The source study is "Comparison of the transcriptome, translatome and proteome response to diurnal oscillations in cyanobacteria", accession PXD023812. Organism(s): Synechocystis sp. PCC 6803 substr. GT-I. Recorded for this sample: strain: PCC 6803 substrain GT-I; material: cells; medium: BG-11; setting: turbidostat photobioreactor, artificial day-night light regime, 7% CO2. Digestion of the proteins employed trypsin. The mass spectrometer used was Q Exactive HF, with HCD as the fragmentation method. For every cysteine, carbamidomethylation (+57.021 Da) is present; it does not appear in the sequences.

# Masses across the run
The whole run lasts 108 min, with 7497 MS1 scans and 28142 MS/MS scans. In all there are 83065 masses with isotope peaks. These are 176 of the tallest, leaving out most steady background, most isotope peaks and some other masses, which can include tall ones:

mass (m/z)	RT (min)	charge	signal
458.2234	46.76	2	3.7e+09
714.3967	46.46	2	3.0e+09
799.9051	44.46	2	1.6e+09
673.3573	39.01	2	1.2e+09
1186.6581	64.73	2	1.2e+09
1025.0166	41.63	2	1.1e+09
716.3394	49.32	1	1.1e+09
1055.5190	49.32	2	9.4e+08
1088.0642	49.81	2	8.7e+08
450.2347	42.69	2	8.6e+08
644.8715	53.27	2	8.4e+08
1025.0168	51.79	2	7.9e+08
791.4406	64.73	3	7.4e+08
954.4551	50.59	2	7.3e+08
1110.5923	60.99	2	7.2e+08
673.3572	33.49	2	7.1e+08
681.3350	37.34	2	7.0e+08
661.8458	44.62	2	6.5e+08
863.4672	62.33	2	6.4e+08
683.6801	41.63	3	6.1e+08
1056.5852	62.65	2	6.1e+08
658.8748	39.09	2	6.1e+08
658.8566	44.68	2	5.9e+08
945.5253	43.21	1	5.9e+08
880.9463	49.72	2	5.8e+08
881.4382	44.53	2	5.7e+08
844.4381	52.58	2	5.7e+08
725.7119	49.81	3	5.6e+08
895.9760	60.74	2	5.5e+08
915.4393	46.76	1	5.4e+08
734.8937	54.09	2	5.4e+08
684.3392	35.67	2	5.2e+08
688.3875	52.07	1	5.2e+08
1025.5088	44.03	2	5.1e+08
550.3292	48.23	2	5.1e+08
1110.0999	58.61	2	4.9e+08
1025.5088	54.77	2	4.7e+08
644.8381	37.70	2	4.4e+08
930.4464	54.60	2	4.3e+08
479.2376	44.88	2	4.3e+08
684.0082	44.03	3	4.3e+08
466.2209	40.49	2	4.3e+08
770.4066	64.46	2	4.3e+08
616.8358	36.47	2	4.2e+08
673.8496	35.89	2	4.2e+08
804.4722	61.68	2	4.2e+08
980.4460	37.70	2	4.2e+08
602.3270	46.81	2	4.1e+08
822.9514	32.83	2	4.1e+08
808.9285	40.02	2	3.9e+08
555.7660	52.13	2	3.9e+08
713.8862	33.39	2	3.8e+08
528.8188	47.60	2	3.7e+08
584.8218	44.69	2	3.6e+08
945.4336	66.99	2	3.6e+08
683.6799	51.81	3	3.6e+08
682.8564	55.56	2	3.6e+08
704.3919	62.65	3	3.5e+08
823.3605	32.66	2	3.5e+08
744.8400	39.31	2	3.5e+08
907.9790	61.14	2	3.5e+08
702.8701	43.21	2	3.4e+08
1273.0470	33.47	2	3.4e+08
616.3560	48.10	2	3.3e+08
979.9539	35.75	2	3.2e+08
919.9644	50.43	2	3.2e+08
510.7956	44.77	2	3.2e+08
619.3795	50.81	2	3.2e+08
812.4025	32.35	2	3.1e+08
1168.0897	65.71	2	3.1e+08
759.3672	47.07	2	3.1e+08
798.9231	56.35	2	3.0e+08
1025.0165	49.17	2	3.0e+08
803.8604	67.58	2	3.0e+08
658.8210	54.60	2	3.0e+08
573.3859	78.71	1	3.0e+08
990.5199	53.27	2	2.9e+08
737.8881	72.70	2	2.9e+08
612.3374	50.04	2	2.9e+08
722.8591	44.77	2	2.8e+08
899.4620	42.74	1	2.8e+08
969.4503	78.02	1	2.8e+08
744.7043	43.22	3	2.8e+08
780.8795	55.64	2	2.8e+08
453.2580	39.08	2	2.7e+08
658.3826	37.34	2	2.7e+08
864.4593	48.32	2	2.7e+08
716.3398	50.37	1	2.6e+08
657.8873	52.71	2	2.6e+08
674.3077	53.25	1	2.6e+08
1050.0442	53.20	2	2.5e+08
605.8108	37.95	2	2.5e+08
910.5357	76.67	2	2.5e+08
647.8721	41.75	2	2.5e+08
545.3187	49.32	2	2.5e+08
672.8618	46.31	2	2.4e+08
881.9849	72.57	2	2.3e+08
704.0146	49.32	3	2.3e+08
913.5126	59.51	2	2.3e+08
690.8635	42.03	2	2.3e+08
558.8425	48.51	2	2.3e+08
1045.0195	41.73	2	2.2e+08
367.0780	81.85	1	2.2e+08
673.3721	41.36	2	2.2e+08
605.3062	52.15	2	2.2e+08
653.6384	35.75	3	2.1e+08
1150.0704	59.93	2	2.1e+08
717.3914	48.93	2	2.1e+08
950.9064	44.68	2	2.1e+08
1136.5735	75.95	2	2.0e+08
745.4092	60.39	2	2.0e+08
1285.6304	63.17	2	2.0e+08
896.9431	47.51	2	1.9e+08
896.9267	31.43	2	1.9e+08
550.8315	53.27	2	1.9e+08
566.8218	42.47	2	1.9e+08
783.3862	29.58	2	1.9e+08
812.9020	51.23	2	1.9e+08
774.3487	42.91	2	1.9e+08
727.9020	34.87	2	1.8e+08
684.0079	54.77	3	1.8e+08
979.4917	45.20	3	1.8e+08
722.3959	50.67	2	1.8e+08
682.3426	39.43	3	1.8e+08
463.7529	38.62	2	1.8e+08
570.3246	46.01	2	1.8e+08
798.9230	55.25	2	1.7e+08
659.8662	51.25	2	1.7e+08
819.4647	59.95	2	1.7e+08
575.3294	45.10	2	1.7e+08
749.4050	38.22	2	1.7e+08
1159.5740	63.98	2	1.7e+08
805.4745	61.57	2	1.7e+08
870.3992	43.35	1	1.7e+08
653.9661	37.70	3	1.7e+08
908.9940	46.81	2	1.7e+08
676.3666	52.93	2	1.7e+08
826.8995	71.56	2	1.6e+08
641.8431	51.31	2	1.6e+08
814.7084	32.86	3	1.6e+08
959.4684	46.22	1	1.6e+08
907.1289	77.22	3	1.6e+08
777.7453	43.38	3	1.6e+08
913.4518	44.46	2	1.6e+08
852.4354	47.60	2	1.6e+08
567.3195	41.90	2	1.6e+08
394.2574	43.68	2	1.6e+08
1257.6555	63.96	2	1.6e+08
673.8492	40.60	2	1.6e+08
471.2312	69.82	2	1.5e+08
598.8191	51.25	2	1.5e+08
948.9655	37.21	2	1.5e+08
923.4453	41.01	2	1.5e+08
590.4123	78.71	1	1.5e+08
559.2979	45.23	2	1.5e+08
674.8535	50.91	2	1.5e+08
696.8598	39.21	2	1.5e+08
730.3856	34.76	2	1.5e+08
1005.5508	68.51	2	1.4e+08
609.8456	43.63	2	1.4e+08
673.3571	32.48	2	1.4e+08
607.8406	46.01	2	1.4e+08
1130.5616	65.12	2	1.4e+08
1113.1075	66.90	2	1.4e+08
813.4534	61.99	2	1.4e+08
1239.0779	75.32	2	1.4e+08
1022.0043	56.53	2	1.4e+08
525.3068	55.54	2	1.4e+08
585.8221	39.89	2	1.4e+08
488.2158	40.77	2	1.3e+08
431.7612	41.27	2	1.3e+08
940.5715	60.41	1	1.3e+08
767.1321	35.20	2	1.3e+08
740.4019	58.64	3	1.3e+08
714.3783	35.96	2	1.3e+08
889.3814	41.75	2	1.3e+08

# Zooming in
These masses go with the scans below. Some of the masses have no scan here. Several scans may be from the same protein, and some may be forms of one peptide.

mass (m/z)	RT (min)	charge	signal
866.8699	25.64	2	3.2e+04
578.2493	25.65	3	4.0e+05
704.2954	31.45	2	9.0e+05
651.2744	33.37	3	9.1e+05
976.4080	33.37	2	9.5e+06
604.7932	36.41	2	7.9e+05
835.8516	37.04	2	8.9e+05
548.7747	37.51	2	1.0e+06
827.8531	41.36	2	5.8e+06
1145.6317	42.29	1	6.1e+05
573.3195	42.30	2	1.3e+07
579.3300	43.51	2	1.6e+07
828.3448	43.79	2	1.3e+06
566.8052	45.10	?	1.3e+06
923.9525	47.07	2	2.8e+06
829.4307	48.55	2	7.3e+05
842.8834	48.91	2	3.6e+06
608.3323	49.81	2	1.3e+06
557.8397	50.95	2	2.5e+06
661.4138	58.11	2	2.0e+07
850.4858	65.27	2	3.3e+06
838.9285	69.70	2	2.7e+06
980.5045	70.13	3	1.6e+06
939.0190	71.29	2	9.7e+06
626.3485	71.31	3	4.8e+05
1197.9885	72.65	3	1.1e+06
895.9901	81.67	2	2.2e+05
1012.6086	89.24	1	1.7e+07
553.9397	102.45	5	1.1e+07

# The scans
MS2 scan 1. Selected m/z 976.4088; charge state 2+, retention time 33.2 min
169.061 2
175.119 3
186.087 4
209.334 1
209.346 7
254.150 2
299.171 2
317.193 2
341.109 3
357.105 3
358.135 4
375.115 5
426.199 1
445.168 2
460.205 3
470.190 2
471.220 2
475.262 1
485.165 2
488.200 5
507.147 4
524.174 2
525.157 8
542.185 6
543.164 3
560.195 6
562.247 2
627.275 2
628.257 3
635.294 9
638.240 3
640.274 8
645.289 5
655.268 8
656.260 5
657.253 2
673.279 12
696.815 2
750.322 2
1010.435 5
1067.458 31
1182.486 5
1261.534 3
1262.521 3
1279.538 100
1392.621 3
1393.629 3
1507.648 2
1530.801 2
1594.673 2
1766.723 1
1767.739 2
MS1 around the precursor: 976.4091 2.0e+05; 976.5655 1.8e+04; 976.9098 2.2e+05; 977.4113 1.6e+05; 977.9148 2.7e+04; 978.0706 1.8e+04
Assigned peaks: {"y(1) +R": 175.12, "y(3) +AA": 317.19, "y(5) +GT": 475.26, "y(6) +C": 635.29, "y(7) +D": 750.32, "y(9) +PY": 1010.44, "y(10) +G": 1067.46, "y(11) +D": 1182.49, "y(12) +P": 1279.54, "y(12)²⁺": 640.27, "y(13) +I": 1392.62, "y(13)²⁺": 696.82, "y(14) +D": 1507.65, "y(15) +S": 1594.67, "y(17) +GD": 1766.72, "b(2) +GQ": 186.09, "b(4) +GD": 358.14, "b(5) +S": 445.17, "b(6) +D": 560.20, "b(7) +I": 673.28, "y(12)-H2O": 1261.53, "y(12)-NH3": 1262.52, "b(2)-NH3": 169.06, "b(4)-NH3": 341.11, "b(6)-H2O": 542.19, "b(6)-NH3": 543.16, "b(7)-H2O": 655.27, "a(7)": 645.29, "int GDSD": 375.12, "y(13) iso1": 1393.63, "y(17) iso1": 1767.74}
Likeliest peptide: GQGDSDIPDGPYDCGTAAR
Estimated confidence: 0.99
From: Sll1305 protein (sll1305, P73598)

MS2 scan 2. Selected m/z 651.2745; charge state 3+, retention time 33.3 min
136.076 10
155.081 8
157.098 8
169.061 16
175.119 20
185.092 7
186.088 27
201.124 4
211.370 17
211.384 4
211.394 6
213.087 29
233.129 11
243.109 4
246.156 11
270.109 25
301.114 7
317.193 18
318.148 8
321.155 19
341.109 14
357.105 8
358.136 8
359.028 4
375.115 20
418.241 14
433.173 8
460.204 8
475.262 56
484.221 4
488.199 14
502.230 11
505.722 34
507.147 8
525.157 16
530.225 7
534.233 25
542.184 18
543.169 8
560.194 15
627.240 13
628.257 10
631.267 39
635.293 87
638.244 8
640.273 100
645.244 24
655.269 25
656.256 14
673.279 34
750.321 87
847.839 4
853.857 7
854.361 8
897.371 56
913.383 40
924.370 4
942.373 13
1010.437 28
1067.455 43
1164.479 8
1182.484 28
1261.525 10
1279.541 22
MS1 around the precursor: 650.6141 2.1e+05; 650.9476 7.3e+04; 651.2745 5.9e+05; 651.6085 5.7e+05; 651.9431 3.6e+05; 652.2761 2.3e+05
Same neutral mass as scan 1, in a different charge state and at about the same time. Recurring here: that scan's y(5), y(6), y(7), y(9), y(10), y(11), y(12) and y(12)²⁺.
Assigned peaks: {"y(1) +R": 175.12, "y(2) +A": 246.16, "y(3) +A": 317.19, "y(4) +T": 418.24, "y(5) +G": 475.26, "y(6) +C": 635.29, "y(6)²⁺": 318.15, "y(7) +D": 750.32, "y(8) +Y": 913.38, "y(9) +P": 1010.44, "y(9)²⁺": 505.72, "y(10) +G": 1067.46, "y(10)²⁺": 534.23, "y(11) +D": 1182.48, "y(12) +P": 1279.54, "y(12)²⁺": 640.27, "b(2) +GQ": 186.09, "b(3) +G": 243.11, "b(4) +D": 358.14, "b(6) +SD": 560.19, "b(7) +I": 673.28, "b(10) +PDG": 942.37, "y(11)-H2O": 1164.48, "y(12)-H2O": 1261.53, "y(12)-H2O²⁺": 631.27, "b(2)-NH3": 169.06, "b(4)-NH3": 341.11, "b(6)-H2O": 542.18, "b(6)-NH3": 543.17, "b(7)-H2O": 655.27, "b(7)-NH3": 656.26, "b(10)-H2O": 924.37, "int GP": 155.08, "int PD-CO": 185.09, "int PD": 213.09, "int PDG": 270.11, "int QGD": 301.11, "int GDSD": 375.12, "int DGPY": 433.17, "int PDGPY": 530.23, "imm(Y)": 136.08}
Likeliest peptide: GQGDSDIPDGPYDCGTAAR
Estimated confidence: 0.99
From: Sll1305 protein (sll1305, P73598)

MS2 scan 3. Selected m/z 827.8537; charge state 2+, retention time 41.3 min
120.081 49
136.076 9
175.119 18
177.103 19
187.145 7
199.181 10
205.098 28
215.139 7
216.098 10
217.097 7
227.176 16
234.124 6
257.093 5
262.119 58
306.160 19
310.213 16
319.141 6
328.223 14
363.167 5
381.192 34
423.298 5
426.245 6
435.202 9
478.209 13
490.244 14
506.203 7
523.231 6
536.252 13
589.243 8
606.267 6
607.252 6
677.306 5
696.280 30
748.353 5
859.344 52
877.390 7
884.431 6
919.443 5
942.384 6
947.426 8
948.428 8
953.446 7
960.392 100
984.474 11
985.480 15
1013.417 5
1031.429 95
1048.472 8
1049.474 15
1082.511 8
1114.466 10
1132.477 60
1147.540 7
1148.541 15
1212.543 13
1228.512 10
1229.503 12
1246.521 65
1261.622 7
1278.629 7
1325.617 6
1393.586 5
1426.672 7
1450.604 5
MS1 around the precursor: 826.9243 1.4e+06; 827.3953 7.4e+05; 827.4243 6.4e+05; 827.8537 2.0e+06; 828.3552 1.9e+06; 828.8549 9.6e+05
Assigned peaks: {"y(1) +R": 175.12, "y(2) +M": 306.16, "y(3) +E": 435.20, "y(4) +T": 536.25, "y(5) +C": 696.28, "y(6) +Y": 859.34, "y(7) +T": 960.39, "y(8) +A": 1031.43, "y(9) +T": 1132.48, "y(10) +N": 1246.52, "y(11) +F": 1393.59, "y(12) +G": 1450.60, "b(2) +FG": 205.10, "b(3) +G": 262.12, "b(5) +FN": 523.23, "y(8)-H2O": 1013.42, "y(9)-H2O": 1114.47, "y(10)-H2O": 1228.51, "y(10)-NH3": 1229.50, "b(5)-NH3": 506.20, "b(6)-H2O": 606.27, "b(6)-NH3": 607.25, "b(7)-H2O": 677.31, "a(2)": 177.10, "a(3)": 234.12, "int NT": 216.10, "int GFN": 319.14, "int FNT": 363.17, "imm(F)": 120.08, "imm(Y)": 136.08}
Likeliest peptide: FGGFNTATYCTEMR
Estimated confidence: 0.99
From: Chromophore lyase CpcS/CpeS 2 (cpcS2, P73092)

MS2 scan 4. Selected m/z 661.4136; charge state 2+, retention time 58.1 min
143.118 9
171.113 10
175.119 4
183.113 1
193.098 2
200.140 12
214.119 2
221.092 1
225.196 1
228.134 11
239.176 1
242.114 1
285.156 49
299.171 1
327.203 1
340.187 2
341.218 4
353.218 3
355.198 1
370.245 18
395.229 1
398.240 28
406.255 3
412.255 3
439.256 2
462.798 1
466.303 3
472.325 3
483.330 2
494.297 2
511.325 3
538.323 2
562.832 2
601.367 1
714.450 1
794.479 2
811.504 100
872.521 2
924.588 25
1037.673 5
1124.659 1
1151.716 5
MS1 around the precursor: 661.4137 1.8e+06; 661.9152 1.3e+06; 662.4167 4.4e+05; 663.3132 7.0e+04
Assigned peaks: {"y(1) +R": 175.12, "y(4) +VVV": 472.33, "y(5) +E": 601.37, "y(6) +L": 714.45, "y(7) +P": 811.50, "y(7)²⁺": 406.26, "y(8) +I": 924.59, "y(8)²⁺": 462.80, "y(9) +I": 1037.67, "y(10) +N": 1151.72, "b(2) +AV": 171.11, "b(3) +N": 285.16, "b(4) +I": 398.24, "b(5) +I": 511.33, "y(7)-NH3": 794.48, "b(5)-NH3": 494.30, "a(2)": 143.12, "a(4)": 370.25, "a(5)": 483.33, "int NI-CO": 200.14, "int VN": 214.12, "int NI": 228.13, "int VNI": 327.20, "int PLE": 340.19, "int NII": 341.22, "int PLEV": 439.26, "int PLEVV": 538.32}
Likeliest peptide: AVNIIPLEVVVR
Estimated confidence: 0.99
From: Phosphoribosylaminoimidazole-succinocarboxamide synthase (purC, P73471)

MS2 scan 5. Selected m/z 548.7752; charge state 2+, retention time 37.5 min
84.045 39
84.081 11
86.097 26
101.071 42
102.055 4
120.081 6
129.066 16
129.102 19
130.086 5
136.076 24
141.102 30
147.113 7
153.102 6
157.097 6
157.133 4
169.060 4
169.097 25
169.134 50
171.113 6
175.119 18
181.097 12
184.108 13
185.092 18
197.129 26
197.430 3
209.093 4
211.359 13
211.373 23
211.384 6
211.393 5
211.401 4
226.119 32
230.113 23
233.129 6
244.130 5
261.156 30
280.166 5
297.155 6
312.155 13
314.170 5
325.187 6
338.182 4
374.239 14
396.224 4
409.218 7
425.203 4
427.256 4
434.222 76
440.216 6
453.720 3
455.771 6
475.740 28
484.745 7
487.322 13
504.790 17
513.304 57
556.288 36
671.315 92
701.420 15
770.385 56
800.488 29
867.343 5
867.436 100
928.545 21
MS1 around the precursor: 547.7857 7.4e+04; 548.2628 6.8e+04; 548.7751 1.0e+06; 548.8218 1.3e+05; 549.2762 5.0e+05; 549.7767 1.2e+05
Assigned peaks: {"y(1) +R": 175.12, "y(2) +Y": 338.18, "y(3) +A": 409.22, "y(4) +F": 556.29, "y(5) +D": 671.32, "y(6) +V": 770.39, "y(7) +P": 867.44, "y(7)²⁺": 434.22, "y(8)²⁺ +T": 484.75, "b(2) +GA": 129.07, "b(3) +T": 230.11, "y(8)-H2O²⁺": 475.74, "a(2)": 101.07, "int PV-CO": 169.13, "int PV": 197.13, "int PVD": 312.16, "imm(F)": 120.08, "imm(Y)": 136.08}
Likeliest peptide: GATPVDFAYR
Estimated confidence: 0.99
From: Probable guanosine-3',5'-bis(diphosphate) 3'-pyrophosphohydrolase (spoT, P74007)
Probable co-eluting peptide: APQVDVLINK/2 at m/z 548.82, with y(1) 147.11, b(2) 169.10, y(2) 261.16, b(3) 297.16, y(3) 374.24, b(4) 396.22, y(4) 487.32, y(6) 701.42, y(7) 800.49, y(8) 928.55

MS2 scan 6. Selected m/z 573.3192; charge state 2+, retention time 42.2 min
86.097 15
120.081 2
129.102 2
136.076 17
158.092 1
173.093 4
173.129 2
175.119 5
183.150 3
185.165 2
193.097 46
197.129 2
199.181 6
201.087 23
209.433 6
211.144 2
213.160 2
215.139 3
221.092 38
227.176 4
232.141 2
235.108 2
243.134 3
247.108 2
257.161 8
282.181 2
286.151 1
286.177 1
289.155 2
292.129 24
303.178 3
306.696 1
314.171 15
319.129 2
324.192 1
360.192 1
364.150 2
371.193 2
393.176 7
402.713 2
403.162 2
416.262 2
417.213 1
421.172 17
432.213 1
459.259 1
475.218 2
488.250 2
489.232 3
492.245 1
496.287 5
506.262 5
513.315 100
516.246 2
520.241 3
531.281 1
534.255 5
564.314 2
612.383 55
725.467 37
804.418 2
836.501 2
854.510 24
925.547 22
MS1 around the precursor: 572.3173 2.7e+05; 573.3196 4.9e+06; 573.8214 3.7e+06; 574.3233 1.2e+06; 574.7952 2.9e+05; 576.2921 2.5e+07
Assigned peaks: {"y(1) +R": 175.12, "y(2) +G": 232.14, "y(3) +A": 303.18, "y(4) +I": 416.26, "y(5) +P": 513.32, "y(5)²⁺": 257.16, "y(6) +V": 612.38, "y(6)²⁺": 306.70, "y(7) +I": 725.47, "y(8) +E": 854.51, "y(9) +A": 925.55, "b(2) +GY": 221.09, "b(3) +A": 292.13, "b(4) +E": 421.17, "b(5) +I": 534.26, "y(1)-NH3": 158.09, "y(3)-NH3": 286.15, "y(5)-NH3": 496.29, "y(8)-H2O": 836.50, "b(4)-H2O": 403.16, "b(5)-H2O": 516.25, "a(2)": 193.10, "a(4)": 393.18, "a(5)": 506.26, "p-H2O²⁺": 564.31, "int AE-CO": 173.09, "int PI-CO": 183.15, "int IV-CO": 185.17, "int VP": 197.13, "int AE": 201.09, "int PI": 211.14, "int IV": 213.16, "int EI-CO": 215.14, "int YA": 235.11, "int EI": 243.13, "int PIA": 282.18, "int AEI": 314.17, "int YAE": 364.15, "imm(L/I)": 86.10, "imm(Y)": 136.08}
Likeliest peptide: GYAEIVPIAGR
Estimated confidence: 0.99
From: Chromophore lyase CpcS/CpeS 2 (cpcS2, P73092)

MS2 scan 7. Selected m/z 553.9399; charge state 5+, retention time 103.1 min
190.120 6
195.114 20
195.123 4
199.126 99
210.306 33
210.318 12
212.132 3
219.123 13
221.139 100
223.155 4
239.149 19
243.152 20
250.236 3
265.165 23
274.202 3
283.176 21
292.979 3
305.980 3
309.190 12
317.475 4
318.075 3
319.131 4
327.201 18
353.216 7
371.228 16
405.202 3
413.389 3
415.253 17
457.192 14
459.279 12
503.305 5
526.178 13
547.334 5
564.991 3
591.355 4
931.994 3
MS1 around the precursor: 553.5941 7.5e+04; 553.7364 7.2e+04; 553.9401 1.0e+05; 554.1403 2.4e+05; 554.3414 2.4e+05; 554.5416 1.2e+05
Assigned peaks: no assignments
Likeliest peptide: unidentified

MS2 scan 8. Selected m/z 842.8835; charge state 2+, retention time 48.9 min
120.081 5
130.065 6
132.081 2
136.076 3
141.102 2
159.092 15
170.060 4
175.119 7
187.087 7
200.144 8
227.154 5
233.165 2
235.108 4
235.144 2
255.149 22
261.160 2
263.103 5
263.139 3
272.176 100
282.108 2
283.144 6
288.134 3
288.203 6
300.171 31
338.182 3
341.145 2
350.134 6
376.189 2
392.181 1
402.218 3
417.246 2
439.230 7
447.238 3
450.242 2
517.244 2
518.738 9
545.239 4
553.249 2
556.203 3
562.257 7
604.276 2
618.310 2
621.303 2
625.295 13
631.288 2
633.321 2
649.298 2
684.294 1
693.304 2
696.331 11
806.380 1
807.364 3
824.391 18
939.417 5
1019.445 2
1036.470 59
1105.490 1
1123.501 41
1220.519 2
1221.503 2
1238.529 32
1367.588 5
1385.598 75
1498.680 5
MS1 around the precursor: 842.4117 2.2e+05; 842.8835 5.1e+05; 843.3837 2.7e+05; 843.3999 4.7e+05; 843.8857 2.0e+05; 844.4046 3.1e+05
Assigned peaks: {"y(1) +R": 175.12, "y(2) +Y": 338.18, "y(3) +T": 439.23, "y(5) +GE": 625.30, "y(6) +A": 696.33, "y(7) +Q": 824.39, "y(8) +D": 939.42, "y(9) +P": 1036.47, "y(9)²⁺": 518.74, "y(10) +S": 1123.50, "y(11) +D": 1238.53, "y(12) +F": 1385.60, "y(12)²⁺": 693.30, "y(13) +I": 1498.68, "b(2) +WI": 300.17, "b(3) +F": 447.24, "b(5) +DS": 649.30, "y(7)-H2O": 806.38, "y(7)-NH3": 807.36, "y(9)-NH3": 1019.45, "y(10)-H2O": 1105.49, "y(10)-H2O²⁺": 553.25, "y(11)-H2O": 1220.52, "y(11)-NH3": 1221.50, "y(12)-H2O": 1367.59, "y(12)-H2O²⁺": 684.29, "b(5)-H2O": 631.29, "a(2)": 272.18, "a(5)": 621.30, "int IF-CO": 233.17, "int FD-CO": 235.11, "int IF": 261.16, "int FD": 263.10, "int PDQ": 341.15, "int FDS": 350.13, "int IFD": 376.19, "imm(F)": 120.08, "imm(Y)": 136.08, "imm(W)": 159.09}
Likeliest peptide: WIFDSPDQAGETYR
Estimated confidence: 0.99
From: Poly(3-hydroxyalkanoate) polymerase subunit PhaC (phaC, P73390)

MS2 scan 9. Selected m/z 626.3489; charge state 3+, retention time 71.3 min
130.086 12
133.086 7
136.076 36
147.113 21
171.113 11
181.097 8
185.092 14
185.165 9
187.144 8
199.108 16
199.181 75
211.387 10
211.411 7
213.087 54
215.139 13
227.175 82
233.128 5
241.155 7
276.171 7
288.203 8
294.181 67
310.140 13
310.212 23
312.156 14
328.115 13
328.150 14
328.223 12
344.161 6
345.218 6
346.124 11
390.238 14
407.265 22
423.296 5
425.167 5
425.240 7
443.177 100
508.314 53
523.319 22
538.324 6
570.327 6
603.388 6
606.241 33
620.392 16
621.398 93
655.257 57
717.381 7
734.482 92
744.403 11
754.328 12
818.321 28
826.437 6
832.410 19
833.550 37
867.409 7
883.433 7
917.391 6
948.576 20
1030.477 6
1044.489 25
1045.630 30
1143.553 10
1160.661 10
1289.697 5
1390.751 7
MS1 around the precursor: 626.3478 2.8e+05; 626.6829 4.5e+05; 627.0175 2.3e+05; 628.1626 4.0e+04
Assigned peaks: {"y(1) +K": 147.11, "y(2) +F": 294.18, "y(3) +I": 407.27, "y(4) +T": 508.31, "y(5) +L": 621.40, "y(6) +L": 734.48, "y(7) +V": 833.55, "y(8) +D": 948.58, "y(9) +P": 1045.63, "y(9)²⁺": 523.32, "y(10) +D": 1160.66, "y(11) +E": 1289.70, "y(12) +T": 1390.75, "y(13)²⁺ +P": 744.40, "b(2) +IL": 227.18, "b(3) +Y": 390.24, "b(6) +PTE": 717.38, "b(7) +D": 832.41, "b(9) +PD": 1044.49, "b(10) +V": 1143.55, "y(1)-NH3": 130.09, "y(2)-H2O": 276.17, "y(5)-H2O": 603.39, "b(5)-H2O": 570.33, "a(2)": 199.18, "int PT-CO": 171.11, "int PT-H2O": 181.10, "int DP-CO": 185.09, "int LT-CO": 187.14, "int PT": 199.11, "int DP": 213.09, "int LT": 215.14, "int PTE-H2O": 310.14, "int LLT-H2O": 310.21, "int PDV": 312.16, "int DPD": 328.12, "int PTE": 328.15, "int LLT": 328.22, "int TED": 346.12, "int PDVL": 425.24, "int PTED": 443.18, "int PDVLL": 538.32, "int PTEDPD": 655.26, "imm(Y)": 136.08}
Likeliest peptide: ILYPTEDPDVLLTIFK
Estimated confidence: 0.99
From: Phosphoribosylaminoimidazole-succinocarboxamide synthase (purC, P73471)

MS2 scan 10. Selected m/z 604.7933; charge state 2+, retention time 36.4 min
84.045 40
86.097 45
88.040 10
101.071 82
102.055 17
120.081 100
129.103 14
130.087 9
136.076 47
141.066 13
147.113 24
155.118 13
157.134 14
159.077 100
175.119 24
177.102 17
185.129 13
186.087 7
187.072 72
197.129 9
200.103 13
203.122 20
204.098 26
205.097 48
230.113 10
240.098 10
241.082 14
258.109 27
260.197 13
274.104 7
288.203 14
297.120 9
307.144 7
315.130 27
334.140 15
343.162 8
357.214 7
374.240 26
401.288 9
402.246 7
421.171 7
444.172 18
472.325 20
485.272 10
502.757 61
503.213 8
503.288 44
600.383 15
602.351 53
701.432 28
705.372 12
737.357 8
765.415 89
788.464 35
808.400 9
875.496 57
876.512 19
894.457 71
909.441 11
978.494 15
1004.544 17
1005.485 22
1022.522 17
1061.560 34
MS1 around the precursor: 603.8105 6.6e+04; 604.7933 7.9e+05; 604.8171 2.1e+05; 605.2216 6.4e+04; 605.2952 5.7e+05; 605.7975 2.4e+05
Assigned peaks: {"y(1) +K": 147.11, "y(2) +L": 260.20, "y(3) +N": 374.24, "y(4) +E": 503.29, "y(5) +V": 602.35, "y(6) +Y": 765.42, "y(7) +E": 894.46, "y(8) +Q": 1022.52, "b(2) +DA": 187.07, "b(3) +Q": 315.13, "b(4) +E": 444.17, "y(1)-H2O": 129.10, "y(1)-NH3": 130.09, "y(3)-NH3": 357.21, "y(4)-H2O": 485.27, "y(8)-NH3": 1005.49, "y(8)-H2O²⁺": 502.76, "b(3)-H2O": 297.12, "a(1)": 88.04, "a(2)": 159.08, "int AQ": 200.10, "int QE-CO": 230.11, "int QE-H2O": 240.10, "int QE": 258.11, "int VEN": 343.16, "int QEY": 421.17, "imm(E-H2O)": 84.05, "imm(L/I)": 86.10, "imm(Q)": 101.07, "imm(E)": 102.06, "imm(Y)": 136.08}
Likeliest peptide: DAQEYVENLK
Estimated confidence: 0.99
From: Probable guanosine-3',5'-bis(diphosphate) 3'-pyrophosphohydrolase (spoT, P74007)

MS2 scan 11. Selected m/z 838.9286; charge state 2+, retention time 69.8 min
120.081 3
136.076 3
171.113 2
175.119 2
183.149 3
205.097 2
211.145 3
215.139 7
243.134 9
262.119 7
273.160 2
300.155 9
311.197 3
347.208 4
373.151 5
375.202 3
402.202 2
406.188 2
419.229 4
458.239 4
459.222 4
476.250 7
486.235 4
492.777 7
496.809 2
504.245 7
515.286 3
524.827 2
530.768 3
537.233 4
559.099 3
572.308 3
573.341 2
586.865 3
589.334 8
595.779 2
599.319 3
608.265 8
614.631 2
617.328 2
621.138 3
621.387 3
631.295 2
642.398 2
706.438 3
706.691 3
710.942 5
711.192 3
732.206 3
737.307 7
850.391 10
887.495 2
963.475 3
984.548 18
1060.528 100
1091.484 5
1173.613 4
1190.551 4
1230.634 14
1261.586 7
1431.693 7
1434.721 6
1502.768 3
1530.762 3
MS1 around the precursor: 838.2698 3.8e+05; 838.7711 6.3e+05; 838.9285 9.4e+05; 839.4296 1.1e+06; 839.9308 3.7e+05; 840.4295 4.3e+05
Assigned peaks: {"y(1) +R": 175.12, "y(3) +AC": 406.19, "y(4) +M": 537.23, "y(5) +A": 608.27, "y(6) +E": 737.31, "y(7) +L": 850.39, "y(8) +I": 963.48, "y(9) +P": 1060.53, "y(9)²⁺": 530.77, "y(10) +L": 1173.61, "y(11) +G": 1230.63, "y(13) +GF": 1434.72, "b(2) +LE": 243.13, "b(3) +G": 300.16, "b(5) +FG": 504.25, "b(6) +L": 617.33, "b(5)-H2O": 486.24, "b(6)-H2O": 599.32, "a(2)": 215.14, "a(5)": 476.25, "a(6)": 589.33, "int GL": 171.11, "int LP-CO": 183.15, "int GF": 205.10, "int LP": 211.15, "int GFG": 262.12, "int GFGL": 375.20, "imm(F)": 120.08}
Likeliest peptide: LEGFGLPILEAMACR
Estimated confidence: 0.99
From: Sll5048 protein (sll5048, Q6ZET2)

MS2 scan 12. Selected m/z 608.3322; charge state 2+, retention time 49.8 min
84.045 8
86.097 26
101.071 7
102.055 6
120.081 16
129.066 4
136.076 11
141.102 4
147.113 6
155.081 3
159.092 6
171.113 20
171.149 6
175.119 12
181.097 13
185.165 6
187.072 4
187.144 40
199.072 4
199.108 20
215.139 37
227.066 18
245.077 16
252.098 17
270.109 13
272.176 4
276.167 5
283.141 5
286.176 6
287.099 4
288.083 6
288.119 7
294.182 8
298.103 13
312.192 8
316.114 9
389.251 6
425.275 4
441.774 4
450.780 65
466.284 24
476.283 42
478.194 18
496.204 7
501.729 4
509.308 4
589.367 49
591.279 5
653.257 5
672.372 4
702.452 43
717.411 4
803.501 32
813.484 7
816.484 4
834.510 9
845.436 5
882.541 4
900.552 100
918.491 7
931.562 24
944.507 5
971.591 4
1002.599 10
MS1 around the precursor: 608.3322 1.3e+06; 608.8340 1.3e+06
Assigned peaks: {"y(1) +K": 147.11, "y(6)": 717.41, "y(7) +V": 816.48, "b(3) +NGD": 287.10, "y(5)-NH3²⁺": 286.18, "imm(E-H2O)": 84.05, "imm(L/I)": 86.10, "imm(Q)": 101.07, "imm(E)": 102.06}
Likeliest peptide: NGDIVEIVTQK
Estimated confidence: 0.25
From: Probable guanosine-3',5'-bis(diphosphate) 3'-pyrophosphohydrolase (spoT, P74007), if the peptide is right

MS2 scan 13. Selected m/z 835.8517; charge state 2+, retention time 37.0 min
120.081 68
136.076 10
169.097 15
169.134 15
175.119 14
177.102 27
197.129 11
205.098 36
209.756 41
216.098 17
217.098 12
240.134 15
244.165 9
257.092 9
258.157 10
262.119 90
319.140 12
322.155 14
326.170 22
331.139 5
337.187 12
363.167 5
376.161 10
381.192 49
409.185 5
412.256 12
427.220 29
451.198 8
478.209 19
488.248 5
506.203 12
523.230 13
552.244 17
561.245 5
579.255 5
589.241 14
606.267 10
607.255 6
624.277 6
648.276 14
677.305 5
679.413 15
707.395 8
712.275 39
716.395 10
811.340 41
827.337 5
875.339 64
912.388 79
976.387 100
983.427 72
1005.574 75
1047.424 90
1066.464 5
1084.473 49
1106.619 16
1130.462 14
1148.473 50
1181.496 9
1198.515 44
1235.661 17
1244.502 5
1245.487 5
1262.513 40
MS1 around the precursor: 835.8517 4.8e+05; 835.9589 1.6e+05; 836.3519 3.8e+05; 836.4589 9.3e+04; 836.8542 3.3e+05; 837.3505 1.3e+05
Compared with scan 3, this peptide measures about 16.00 Da heavier. Shared peaks include that scan's b(2), b(3), b(5) and y(1). Shifted by that mass: that scan's y(2) to 322.16, y(3) to 451.20, y(4) to 552.24, y(5) to 712.28, y(6) to 875.34.
Assigned peaks: {"y(1) +R": 175.12, "y(2) +M[+15.9949]": 322.16, "y(3) +E": 451.20, "y(4) +T": 552.24, "y(5) +C": 712.28, "y(6) +Y": 875.34, "y(7) +T": 976.39, "y(8) +A": 1047.42, "y(9) +T": 1148.47, "y(10) +N": 1262.51, "b(2) +FG": 205.10, "b(3) +G": 262.12, "b(4) +F": 409.19, "b(5) +N": 523.23, "b(6) +T": 624.28, "y(2)-CH4SO": 258.16, "y(4)-CH4SO": 488.25, "y(5)-CH4SO": 648.28, "y(6)-CH4SO": 811.34, "y(7)-CH4SO": 912.39, "y(8)-CH4SO": 983.43, "y(9)-CH4SO": 1084.47, "y(9)-H2O": 1130.46, "y(10)-CH4SO": 1198.52, "y(10)-H2O": 1244.50, "y(10)-NH3": 1245.49, "b(5)-NH3": 506.20, "b(6)-H2O": 606.27, "b(6)-NH3": 607.26, "b(7)-H2O": 677.31, "a(2)": 177.10, "a(4)": 381.19, "p-NH3²⁺": 827.34, "int NT": 216.10, "int GFN": 319.14, "int FNT": 363.17, "int GGFN": 376.16, "imm(F)": 120.08, "imm(Y)": 136.08}
Likeliest peptide: FGGFNTATYCTEM[+15.9949]R
Estimated confidence: 0.99
From: Chromophore lyase CpcS/CpeS 2 (cpcS2, P73092)

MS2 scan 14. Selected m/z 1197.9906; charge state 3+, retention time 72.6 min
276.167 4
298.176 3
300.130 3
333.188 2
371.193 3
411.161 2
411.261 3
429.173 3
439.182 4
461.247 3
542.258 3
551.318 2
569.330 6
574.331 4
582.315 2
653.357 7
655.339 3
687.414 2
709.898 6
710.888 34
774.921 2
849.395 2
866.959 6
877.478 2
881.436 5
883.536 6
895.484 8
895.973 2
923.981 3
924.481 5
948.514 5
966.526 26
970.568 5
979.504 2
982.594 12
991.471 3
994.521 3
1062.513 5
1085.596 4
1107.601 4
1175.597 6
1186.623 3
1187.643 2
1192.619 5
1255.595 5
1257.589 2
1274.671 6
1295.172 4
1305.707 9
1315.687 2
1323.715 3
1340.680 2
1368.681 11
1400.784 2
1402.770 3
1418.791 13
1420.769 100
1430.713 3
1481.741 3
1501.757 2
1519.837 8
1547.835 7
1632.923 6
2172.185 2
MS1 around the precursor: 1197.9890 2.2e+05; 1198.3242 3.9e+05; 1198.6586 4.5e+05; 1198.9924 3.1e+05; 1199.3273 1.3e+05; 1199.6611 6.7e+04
Assigned peaks: {"y(10)": 982.59, "y(13) +PED": 1323.72, "y(14) +P": 1420.77, "y(14)²⁺": 710.89, "y(15) +V": 1519.84, "y(16) +L": 1632.92, "b(3) +TPV": 298.18, "b(4) +I": 411.26, "b(6) +GT": 569.33, "b(10)": 895.48, "b(11) +A": 966.53, "b(13) +PE": 1192.62, "b(14) +L": 1305.71, "b(15) +I": 1418.79, "b(16) +E": 1547.84, "b(23)": 2172.19, "y(13)-H2O²⁺": 653.36, "y(14)-H2O": 1402.77, "b(6)-H2O": 551.32, "b(10)-H2O": 877.48, "b(11)-H2O": 948.51, "b(15)-H2O": 1400.78, "int QGGG": 300.13, "int IEQ": 371.19, "int PPED": 439.18, "int PELIE": 582.32}
Likeliest peptide: TPVIGTPTGAAPELIEQGGGILVPPEDPAEIAAAIVK
Estimated confidence: 0.90
From: Sll5048 protein (sll5048, Q6ZET2)

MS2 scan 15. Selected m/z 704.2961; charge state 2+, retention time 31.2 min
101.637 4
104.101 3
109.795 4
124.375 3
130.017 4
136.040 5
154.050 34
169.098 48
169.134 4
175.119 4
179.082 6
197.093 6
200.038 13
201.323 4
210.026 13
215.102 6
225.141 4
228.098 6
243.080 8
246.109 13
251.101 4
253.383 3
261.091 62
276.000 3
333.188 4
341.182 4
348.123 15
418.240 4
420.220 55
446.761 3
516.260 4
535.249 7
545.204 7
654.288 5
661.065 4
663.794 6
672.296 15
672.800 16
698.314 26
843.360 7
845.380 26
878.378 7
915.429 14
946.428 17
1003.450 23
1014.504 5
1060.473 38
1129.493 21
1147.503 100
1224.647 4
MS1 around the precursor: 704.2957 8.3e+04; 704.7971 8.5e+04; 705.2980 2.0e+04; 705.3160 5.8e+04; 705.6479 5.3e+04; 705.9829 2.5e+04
Assigned peaks: no assignments
Likeliest peptide: unknown

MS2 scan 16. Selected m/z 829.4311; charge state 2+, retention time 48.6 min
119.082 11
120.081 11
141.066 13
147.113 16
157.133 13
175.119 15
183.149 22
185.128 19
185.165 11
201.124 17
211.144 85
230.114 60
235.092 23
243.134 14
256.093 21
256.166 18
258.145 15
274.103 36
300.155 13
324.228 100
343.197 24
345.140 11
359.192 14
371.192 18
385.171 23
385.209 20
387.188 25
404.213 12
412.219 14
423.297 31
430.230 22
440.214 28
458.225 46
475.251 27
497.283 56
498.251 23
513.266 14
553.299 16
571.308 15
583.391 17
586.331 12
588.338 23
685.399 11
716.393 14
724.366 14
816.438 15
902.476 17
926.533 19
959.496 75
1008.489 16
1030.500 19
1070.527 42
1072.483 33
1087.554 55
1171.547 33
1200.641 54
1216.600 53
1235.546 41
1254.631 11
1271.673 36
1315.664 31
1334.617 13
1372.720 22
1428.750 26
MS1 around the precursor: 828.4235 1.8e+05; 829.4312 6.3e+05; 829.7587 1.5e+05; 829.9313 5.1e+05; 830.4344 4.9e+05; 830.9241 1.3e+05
Assigned peaks: {"y(1) +K": 147.11, "y(3) +QE": 404.21, "y(4) +A": 475.25, "y(5) +L": 588.34, "y(6) +Q": 716.39, "y(7) +W": 902.48, "y(8) +G": 959.50, "y(9) +Q": 1087.55, "y(10) +I": 1200.64, "y(11) +A": 1271.67, "b(3) +GTD": 274.10, "b(4) +L": 387.19, "b(5) +A": 458.23, "b(6) +I": 571.31, "b(10)": 1070.53, "y(2)-H2O": 258.15, "b(2)-H2O": 141.07, "b(3)-H2O": 256.09, "b(5)-H2O": 440.21, "b(6)-H2O": 553.30, "a(4)": 359.19, "a(5)": 430.23, "int DLA": 300.16}
Likeliest peptide: GTDLAIQGWQLAQEK
Estimated confidence: 0.99
From: Sll5048 protein (sll5048, Q6ZET2)

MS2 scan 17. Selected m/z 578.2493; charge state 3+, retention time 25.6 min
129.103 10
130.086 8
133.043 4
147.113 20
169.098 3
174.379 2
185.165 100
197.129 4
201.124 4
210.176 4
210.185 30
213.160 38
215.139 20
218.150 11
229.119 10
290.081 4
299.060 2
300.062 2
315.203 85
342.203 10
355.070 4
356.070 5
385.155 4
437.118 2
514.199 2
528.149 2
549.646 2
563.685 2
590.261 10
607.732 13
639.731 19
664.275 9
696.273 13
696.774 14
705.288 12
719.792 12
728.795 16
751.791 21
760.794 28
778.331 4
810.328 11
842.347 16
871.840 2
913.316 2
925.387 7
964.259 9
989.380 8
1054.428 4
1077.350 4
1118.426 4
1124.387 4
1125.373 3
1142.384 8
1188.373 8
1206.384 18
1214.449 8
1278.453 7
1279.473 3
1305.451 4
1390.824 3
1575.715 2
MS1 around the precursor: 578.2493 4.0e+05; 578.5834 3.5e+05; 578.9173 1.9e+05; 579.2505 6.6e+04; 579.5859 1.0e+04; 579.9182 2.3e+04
Assigned peaks: {"y(1) +K": 147.11, "y(2) +A": 218.15, "y(3) +P": 315.20, "y(5) +CD": 590.26, "y(6) +D": 705.29, "y(7) +H": 842.35, "y(8) +M[+15.9949]": 989.38, "y(9) +E": 1118.43, "y(10) +C": 1278.45, "y(10)²⁺": 639.73, "y(11)²⁺ +I": 696.27, "y(12)²⁺ +E": 760.79, "y(13)²⁺ +V": 810.33, "b(2) +IV": 213.16, "b(3) +E": 342.20, "y(1)-H2O": 129.10, "y(1)-NH3": 130.09, "y(2)-NH3": 201.12, "y(8)-CH4SO": 925.39, "y(9)-CH4SO": 1054.43, "y(10)-CH4SO²⁺": 607.73, "y(11)-CH4SO²⁺": 664.28, "y(12)-CH4SO²⁺": 728.80, "y(12)-H2O²⁺": 751.79, "y(13)-CH4SO²⁺": 778.33, "a(2)": 185.17, "int PA": 169.10, "int VE": 229.12, "int CE": 290.08, "int CEM[+15.9949]": 437.12, "int HDCD": 528.15, "imm(C(cam))": 133.04, "y(11)²⁺ iso1": 696.77}
Likeliest peptide: IVEICEM[+15.9949]HDCDPAK
Estimated confidence: 0.99
From: Chromophore lyase CpcS/CpeS 2 (cpcS2, P73092)

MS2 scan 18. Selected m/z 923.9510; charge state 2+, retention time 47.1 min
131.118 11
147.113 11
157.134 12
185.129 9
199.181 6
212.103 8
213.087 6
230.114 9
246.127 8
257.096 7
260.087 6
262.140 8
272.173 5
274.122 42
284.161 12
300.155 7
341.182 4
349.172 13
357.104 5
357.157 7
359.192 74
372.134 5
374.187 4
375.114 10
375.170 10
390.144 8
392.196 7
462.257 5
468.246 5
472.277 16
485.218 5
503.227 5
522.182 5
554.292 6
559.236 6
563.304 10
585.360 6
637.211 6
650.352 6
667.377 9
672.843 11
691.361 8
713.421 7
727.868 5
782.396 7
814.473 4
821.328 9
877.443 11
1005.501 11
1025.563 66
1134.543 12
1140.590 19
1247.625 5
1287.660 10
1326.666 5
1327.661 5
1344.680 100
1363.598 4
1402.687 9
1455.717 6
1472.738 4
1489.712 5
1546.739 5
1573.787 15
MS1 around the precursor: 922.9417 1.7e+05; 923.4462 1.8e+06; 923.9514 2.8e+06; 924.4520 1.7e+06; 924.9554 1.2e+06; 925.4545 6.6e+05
Assigned peaks: {"y(1) +K": 147.11, "y(2) +D": 262.14, "y(3) +S": 349.17, "y(4) +L": 462.26, "y(5) +T": 563.30, "y(6) +Q": 691.36, "y(7) +W": 877.44, "y(8) +Q": 1005.50, "y(9) +E": 1134.54, "y(10) +L": 1247.63, "y(11) +P": 1344.68, "y(11)²⁺": 672.84, "y(12) +Q": 1472.74, "y(13) +T": 1573.79, "b(2) +IC": 274.12, "b(3) +T": 375.17, "b(4) +Q": 503.23, "y(11)-H2O": 1326.67, "y(11)-NH3": 1327.66, "y(12)-NH3": 1455.72, "y(12)-H2O²⁺": 727.87, "b(3)-H2O": 357.16, "b(4)-H2O": 485.22, "a(2)": 246.13, "int TQ-H2O": 212.10, "int TQ": 230.11, "int CTQ-H2O": 372.13, "int CTQ": 390.14, "int QPLE": 468.25}
Likeliest peptide: ICTQPLEQWQTLSDK
Estimated confidence: 0.99
From: Sll5048 protein (sll5048, Q6ZET2)

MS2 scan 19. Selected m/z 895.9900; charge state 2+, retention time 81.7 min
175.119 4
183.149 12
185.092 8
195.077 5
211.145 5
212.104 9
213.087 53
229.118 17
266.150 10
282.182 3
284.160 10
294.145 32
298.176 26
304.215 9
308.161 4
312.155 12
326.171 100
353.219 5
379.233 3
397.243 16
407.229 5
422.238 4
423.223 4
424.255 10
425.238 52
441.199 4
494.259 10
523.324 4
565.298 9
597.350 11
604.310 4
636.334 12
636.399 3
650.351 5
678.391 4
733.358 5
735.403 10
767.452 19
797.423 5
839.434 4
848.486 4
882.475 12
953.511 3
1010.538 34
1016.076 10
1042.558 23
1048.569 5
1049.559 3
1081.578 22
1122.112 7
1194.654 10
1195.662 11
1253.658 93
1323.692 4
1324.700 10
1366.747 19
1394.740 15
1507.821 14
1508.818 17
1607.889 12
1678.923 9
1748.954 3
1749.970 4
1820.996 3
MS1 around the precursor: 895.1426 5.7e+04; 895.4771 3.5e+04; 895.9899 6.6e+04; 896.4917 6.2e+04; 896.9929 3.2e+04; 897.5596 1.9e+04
Assigned peaks: {"y(4)": 604.31, "y(5) +E": 733.36, "y(8) +PLV": 1042.56, "y(10) +PN": 1253.66, "y(11) +L": 1366.75, "b(2) +[+26.0157]-EG": 213.09, "b(3) +L": 326.17, "b(4) +V": 425.24, "b(2)-H2O": 195.08, "b(3)-H2O": 308.16, "b(4)-H2O": 407.23, "a(2)": 185.09, "a(3)": 298.18, "a(4)": 397.24, "int LP-CO": 183.15, "int LP": 211.15, "int PN": 212.10, "int VE": 229.12, "int LPNP": 422.24, "int VLPN": 424.26, "int PNPLVE": 650.35}
Likeliest peptide: [+26.0157]-EGLVLPNPLVEFYFK
Estimated confidence: 0.90
From: Phosphoribosylaminoimidazole-succinocarboxamide synthase (purC, P73471)

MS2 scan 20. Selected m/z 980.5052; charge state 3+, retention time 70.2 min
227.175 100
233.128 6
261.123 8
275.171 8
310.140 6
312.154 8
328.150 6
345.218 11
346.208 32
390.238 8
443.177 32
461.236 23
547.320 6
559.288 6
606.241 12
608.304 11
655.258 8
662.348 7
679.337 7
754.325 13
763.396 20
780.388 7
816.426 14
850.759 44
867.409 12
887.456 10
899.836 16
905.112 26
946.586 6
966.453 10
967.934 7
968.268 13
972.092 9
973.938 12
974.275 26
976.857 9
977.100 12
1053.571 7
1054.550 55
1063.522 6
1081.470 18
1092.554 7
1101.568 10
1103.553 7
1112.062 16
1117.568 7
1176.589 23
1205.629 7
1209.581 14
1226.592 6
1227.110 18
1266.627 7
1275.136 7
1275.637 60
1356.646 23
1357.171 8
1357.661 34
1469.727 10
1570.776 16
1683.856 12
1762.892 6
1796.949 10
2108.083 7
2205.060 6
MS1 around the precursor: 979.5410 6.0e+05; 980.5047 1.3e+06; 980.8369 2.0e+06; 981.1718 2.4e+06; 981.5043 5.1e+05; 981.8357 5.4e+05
Compared with scan 9, this peptide measures about 1062.47 Da heavier. Recurring here: scan 9's b(2) and b(3). Moved by the same mass: that scan's y(1) to 1209.58 (y(11) here), y(2) to 1356.65 (y(12) here), y(3) to 1469.73 (y(13) here), y(4) to 1570.78 (y(14) here), y(5) to 1683.86 (y(15) here).
Assigned peaks: {"y(2) +QK": 275.17, "y(3) +A": 346.21, "y(4) +N[+0.9840]": 461.24, "y(5) +F": 608.30, "y(6) +A": 679.34, "y(7) +T": 780.39, "y(9) +DA": 966.45, "y(10) +D": 1081.47, "y(11) +K": 1209.58, "y(12) +F": 1356.65, "y(13) +I": 1469.73, "y(14) +T": 1570.78, "y(15) +L": 1683.86, "y(16) +L": 1796.95, "y(19) +PDV": 2108.08, "y(19)²⁺": 1054.55, "y(20)²⁺ +D": 1112.06, "y(21)²⁺ +E": 1176.59, "y(22)²⁺ +T": 1227.11, "y(23)²⁺ +P": 1275.64, "y(23)³⁺": 850.76, "y(24)²⁺ +Y": 1357.17, "y(24)³⁺": 905.11, "b(2) +IL": 227.18, "b(3) +Y": 390.24, "y(20)-NH3²⁺": 1103.55, "y(23)-H2O²⁺": 1266.63, "int YP-CO": 233.13, "int YP": 261.12, "int PTE-H2O": 310.14, "int PDV": 312.15, "int PTE": 328.15, "int PTED": 443.18, "int PTEDPD": 655.26, "y(12) iso1": 1357.66}
Likeliest peptide: ILYPTEDPDVLLTIFKDDATAFN[+0.9840]AQK
Estimated confidence: 0.99
From: Phosphoribosylaminoimidazole-succinocarboxamide synthase (purC, P73471)

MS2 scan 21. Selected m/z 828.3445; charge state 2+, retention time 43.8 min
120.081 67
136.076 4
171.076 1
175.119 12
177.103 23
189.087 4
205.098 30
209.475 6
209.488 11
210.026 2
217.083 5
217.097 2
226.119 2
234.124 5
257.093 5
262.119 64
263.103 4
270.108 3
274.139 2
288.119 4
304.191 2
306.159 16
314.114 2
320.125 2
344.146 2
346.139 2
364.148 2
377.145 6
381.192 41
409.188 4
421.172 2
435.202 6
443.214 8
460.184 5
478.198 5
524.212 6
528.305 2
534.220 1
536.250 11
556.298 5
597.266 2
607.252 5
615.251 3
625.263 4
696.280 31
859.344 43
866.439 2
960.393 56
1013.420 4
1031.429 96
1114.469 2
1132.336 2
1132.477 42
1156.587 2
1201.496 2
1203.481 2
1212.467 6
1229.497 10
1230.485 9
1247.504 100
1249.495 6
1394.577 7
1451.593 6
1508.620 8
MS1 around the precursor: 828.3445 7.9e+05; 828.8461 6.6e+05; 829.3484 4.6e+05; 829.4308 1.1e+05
Relative to scan 3, this peptide measures about 0.98 Da heavier. Recurring here: scan 3's y(1), y(2), y(3), y(4), y(5), y(6), y(8) and y(9). Shifted by that mass: scan 3's b(5) to 524.21, y(10) to 1247.50, y(11) to 1394.58, y(12) to 1451.59.
Assigned peaks: {"y(1) +R": 175.12, "y(2) +M": 306.16, "y(3) +E": 435.20, "y(4) +T": 536.25, "y(5) +C": 696.28, "y(6) +Y": 859.34, "y(8) +AT": 1031.43, "y(9) +T": 1132.48, "y(10) +N[+0.9840]": 1247.50, "y(11) +F": 1394.58, "y(12) +G": 1451.59, "y(13) +G": 1508.62, "b(2) +FG": 205.10, "b(3) +G": 262.12, "b(4) +F": 409.19, "b(5) +N[+0.9840]": 524.21, "b(6) +T": 625.26, "y(8)-H2O": 1013.42, "y(9)-H2O": 1114.47, "y(10)-H2O": 1229.50, "y(10)-NH3": 1230.49, "y(10)-H2O²⁺": 615.25, "b(6)-H2O": 607.25, "b(11)-H2O": 1203.48, "a(2)": 177.10, "a(3)": 234.12, "a(4)": 381.19, "a(6)": 597.27, "int N[+0.9840]T-CO": 189.09, "int N[+0.9840]T": 217.08, "int FN[+0.9840]": 263.10, "int N[+0.9840]TA-H2O": 270.11, "int TAT": 274.14, "int N[+0.9840]TA": 288.12, "int GFN[+0.9840]": 320.13, "int FN[+0.9840]T-H2O": 346.14, "int FN[+0.9840]T": 364.15, "int GGFN[+0.9840]": 377.15, "int GFN[+0.9840]T": 421.17, "imm(F)": 120.08, "imm(Y)": 136.08}
Likeliest peptide: FGGFN[+0.9840]TATYCTEMR
Estimated confidence: 0.99
From: Chromophore lyase CpcS/CpeS 2 (cpcS2, P73092)

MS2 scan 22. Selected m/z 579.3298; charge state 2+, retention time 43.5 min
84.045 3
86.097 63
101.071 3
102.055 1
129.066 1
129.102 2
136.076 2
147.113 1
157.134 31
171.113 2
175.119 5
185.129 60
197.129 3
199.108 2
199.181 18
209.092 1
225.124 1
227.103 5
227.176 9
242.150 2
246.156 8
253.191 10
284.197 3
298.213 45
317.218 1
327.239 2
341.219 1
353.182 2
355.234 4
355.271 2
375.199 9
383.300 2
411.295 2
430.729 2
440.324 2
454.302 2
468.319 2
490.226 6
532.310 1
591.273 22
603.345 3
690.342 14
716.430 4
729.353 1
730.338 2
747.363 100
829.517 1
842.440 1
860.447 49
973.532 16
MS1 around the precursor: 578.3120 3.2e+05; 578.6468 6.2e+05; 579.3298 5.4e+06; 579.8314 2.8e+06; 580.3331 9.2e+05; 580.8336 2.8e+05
Assigned peaks: {"y(1) +R": 175.12, "y(2) +A": 246.16, "y(3) +E": 375.20, "y(4) +D": 490.23, "y(5) +T": 591.27, "y(6) +V": 690.34, "y(7) +G": 747.36, "y(8) +L": 860.45, "y(8)²⁺": 430.73, "y(9) +L": 973.53, "b(2) +AL": 185.13, "b(3) +L": 298.21, "b(4) +L": 411.30, "b(5) +G": 468.32, "y(7)-H2O": 729.35, "y(7)-NH3": 730.34, "y(8)-H2O": 842.44, "a(2)": 157.13, "a(4)": 383.30, "a(5)": 440.32, "int LG": 171.11, "int LL-CO": 199.18, "int LL": 227.18, "int LLG": 284.20, "imm(E-H2O)": 84.05, "imm(L/I)": 86.10, "imm(E)": 102.06}
Likeliest peptide: ALLLGVTDEAR
Estimated confidence: 0.99
From: Phosphoribosylaminoimidazole-succinocarboxamide synthase (purC, P73471)
Probable co-eluting peptide: EIQQYNQILASQGLK/3 at m/z 578.31, with y(1) 147.11, y(3) 317.22, y(5) 532.31, y(6) 603.35, y(7) 716.43, y(8) 829.52

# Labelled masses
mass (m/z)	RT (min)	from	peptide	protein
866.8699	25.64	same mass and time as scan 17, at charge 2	IVEICEM[+15.9949]HDCDPAK	cpcS2
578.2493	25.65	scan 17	IVEICEM[+15.9949]HDCDPAK	cpcS2
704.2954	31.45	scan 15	unassigned	-
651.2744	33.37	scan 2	GQGDSDIPDGPYDCGTAAR	Sll1305 protein (P73598)
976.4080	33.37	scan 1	GQGDSDIPDGPYDCGTAAR	Sll1305 protein (P73598)
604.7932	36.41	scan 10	DAQEYVENLK	spoT
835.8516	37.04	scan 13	FGGFNTATYCTEM[+15.9949]R	cpcS2
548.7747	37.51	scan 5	GATPVDFAYR	spoT
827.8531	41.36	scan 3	FGGFNTATYCTEMR	cpcS2
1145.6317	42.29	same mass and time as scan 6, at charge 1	GYAEIVPIAGR	cpcS2
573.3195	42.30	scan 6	GYAEIVPIAGR	cpcS2
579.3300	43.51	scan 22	ALLLGVTDEAR	purC
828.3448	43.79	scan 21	FGGFN[+0.9840]TATYCTEMR	cpcS2
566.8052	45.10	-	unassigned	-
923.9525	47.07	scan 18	ICTQPLEQWQTLSDK	Sll5048 protein (Q6ZET2)
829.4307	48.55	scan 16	GTDLAIQGWQLAQEK	Sll5048 protein (Q6ZET2)
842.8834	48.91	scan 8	WIFDSPDQAGETYR	phaC
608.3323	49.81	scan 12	NGDIVEIVTQK (only a guess)	spoT, if the peptide is right
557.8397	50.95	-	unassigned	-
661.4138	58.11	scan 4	AVNIIPLEVVVR	purC
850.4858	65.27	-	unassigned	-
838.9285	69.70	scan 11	LEGFGLPILEAMACR	Sll5048 protein (Q6ZET2)
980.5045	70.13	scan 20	ILYPTEDPDVLLTIFKDDATAFN[+0.9840]AQK	purC
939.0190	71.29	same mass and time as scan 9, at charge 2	ILYPTEDPDVLLTIFK	purC
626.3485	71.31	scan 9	ILYPTEDPDVLLTIFK	purC
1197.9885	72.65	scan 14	TPVIGTPTGAAPELIEQGGGILVPPEDPAEIAAAIVK	Sll5048 protein (Q6ZET2)
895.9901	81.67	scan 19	[+26.0157]-EGLVLPNPLVEFYFK	purC
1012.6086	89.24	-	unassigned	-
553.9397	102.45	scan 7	unassigned	-

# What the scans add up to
- Scans 3, 6, 13, 17 and 21: 3 peptides of Chromophore lyase CpcS/CpeS 2 (cpcS2, P73092). These scans cover residues 47-60, 107-117 and 158-171 of its 192 residues.
- Scans 4, 9, 19, 20 and 22: 5 peptides of Phosphoribosylaminoimidazole-succinocarboxamide synthase (purC, P73471). These scans cover residues 27-52, 96-107, 122-136 and 150-160 of its 264 residues.
- Scans 5 and 10: 2 peptides of Probable guanosine-3',5'-bis(diphosphate) 3'-pyrophosphohydrolase (spoT, P74007). These scans cover residues 406-415 and 438-447 of its 760 residues. Scan 12 may belong here too.
- Scans 11, 14, 16 and 18: 4 peptides of Sll5048 protein (sll5048, Q6ZET2). These scans cover residues 199-213 and 264-330 of its 362 residues.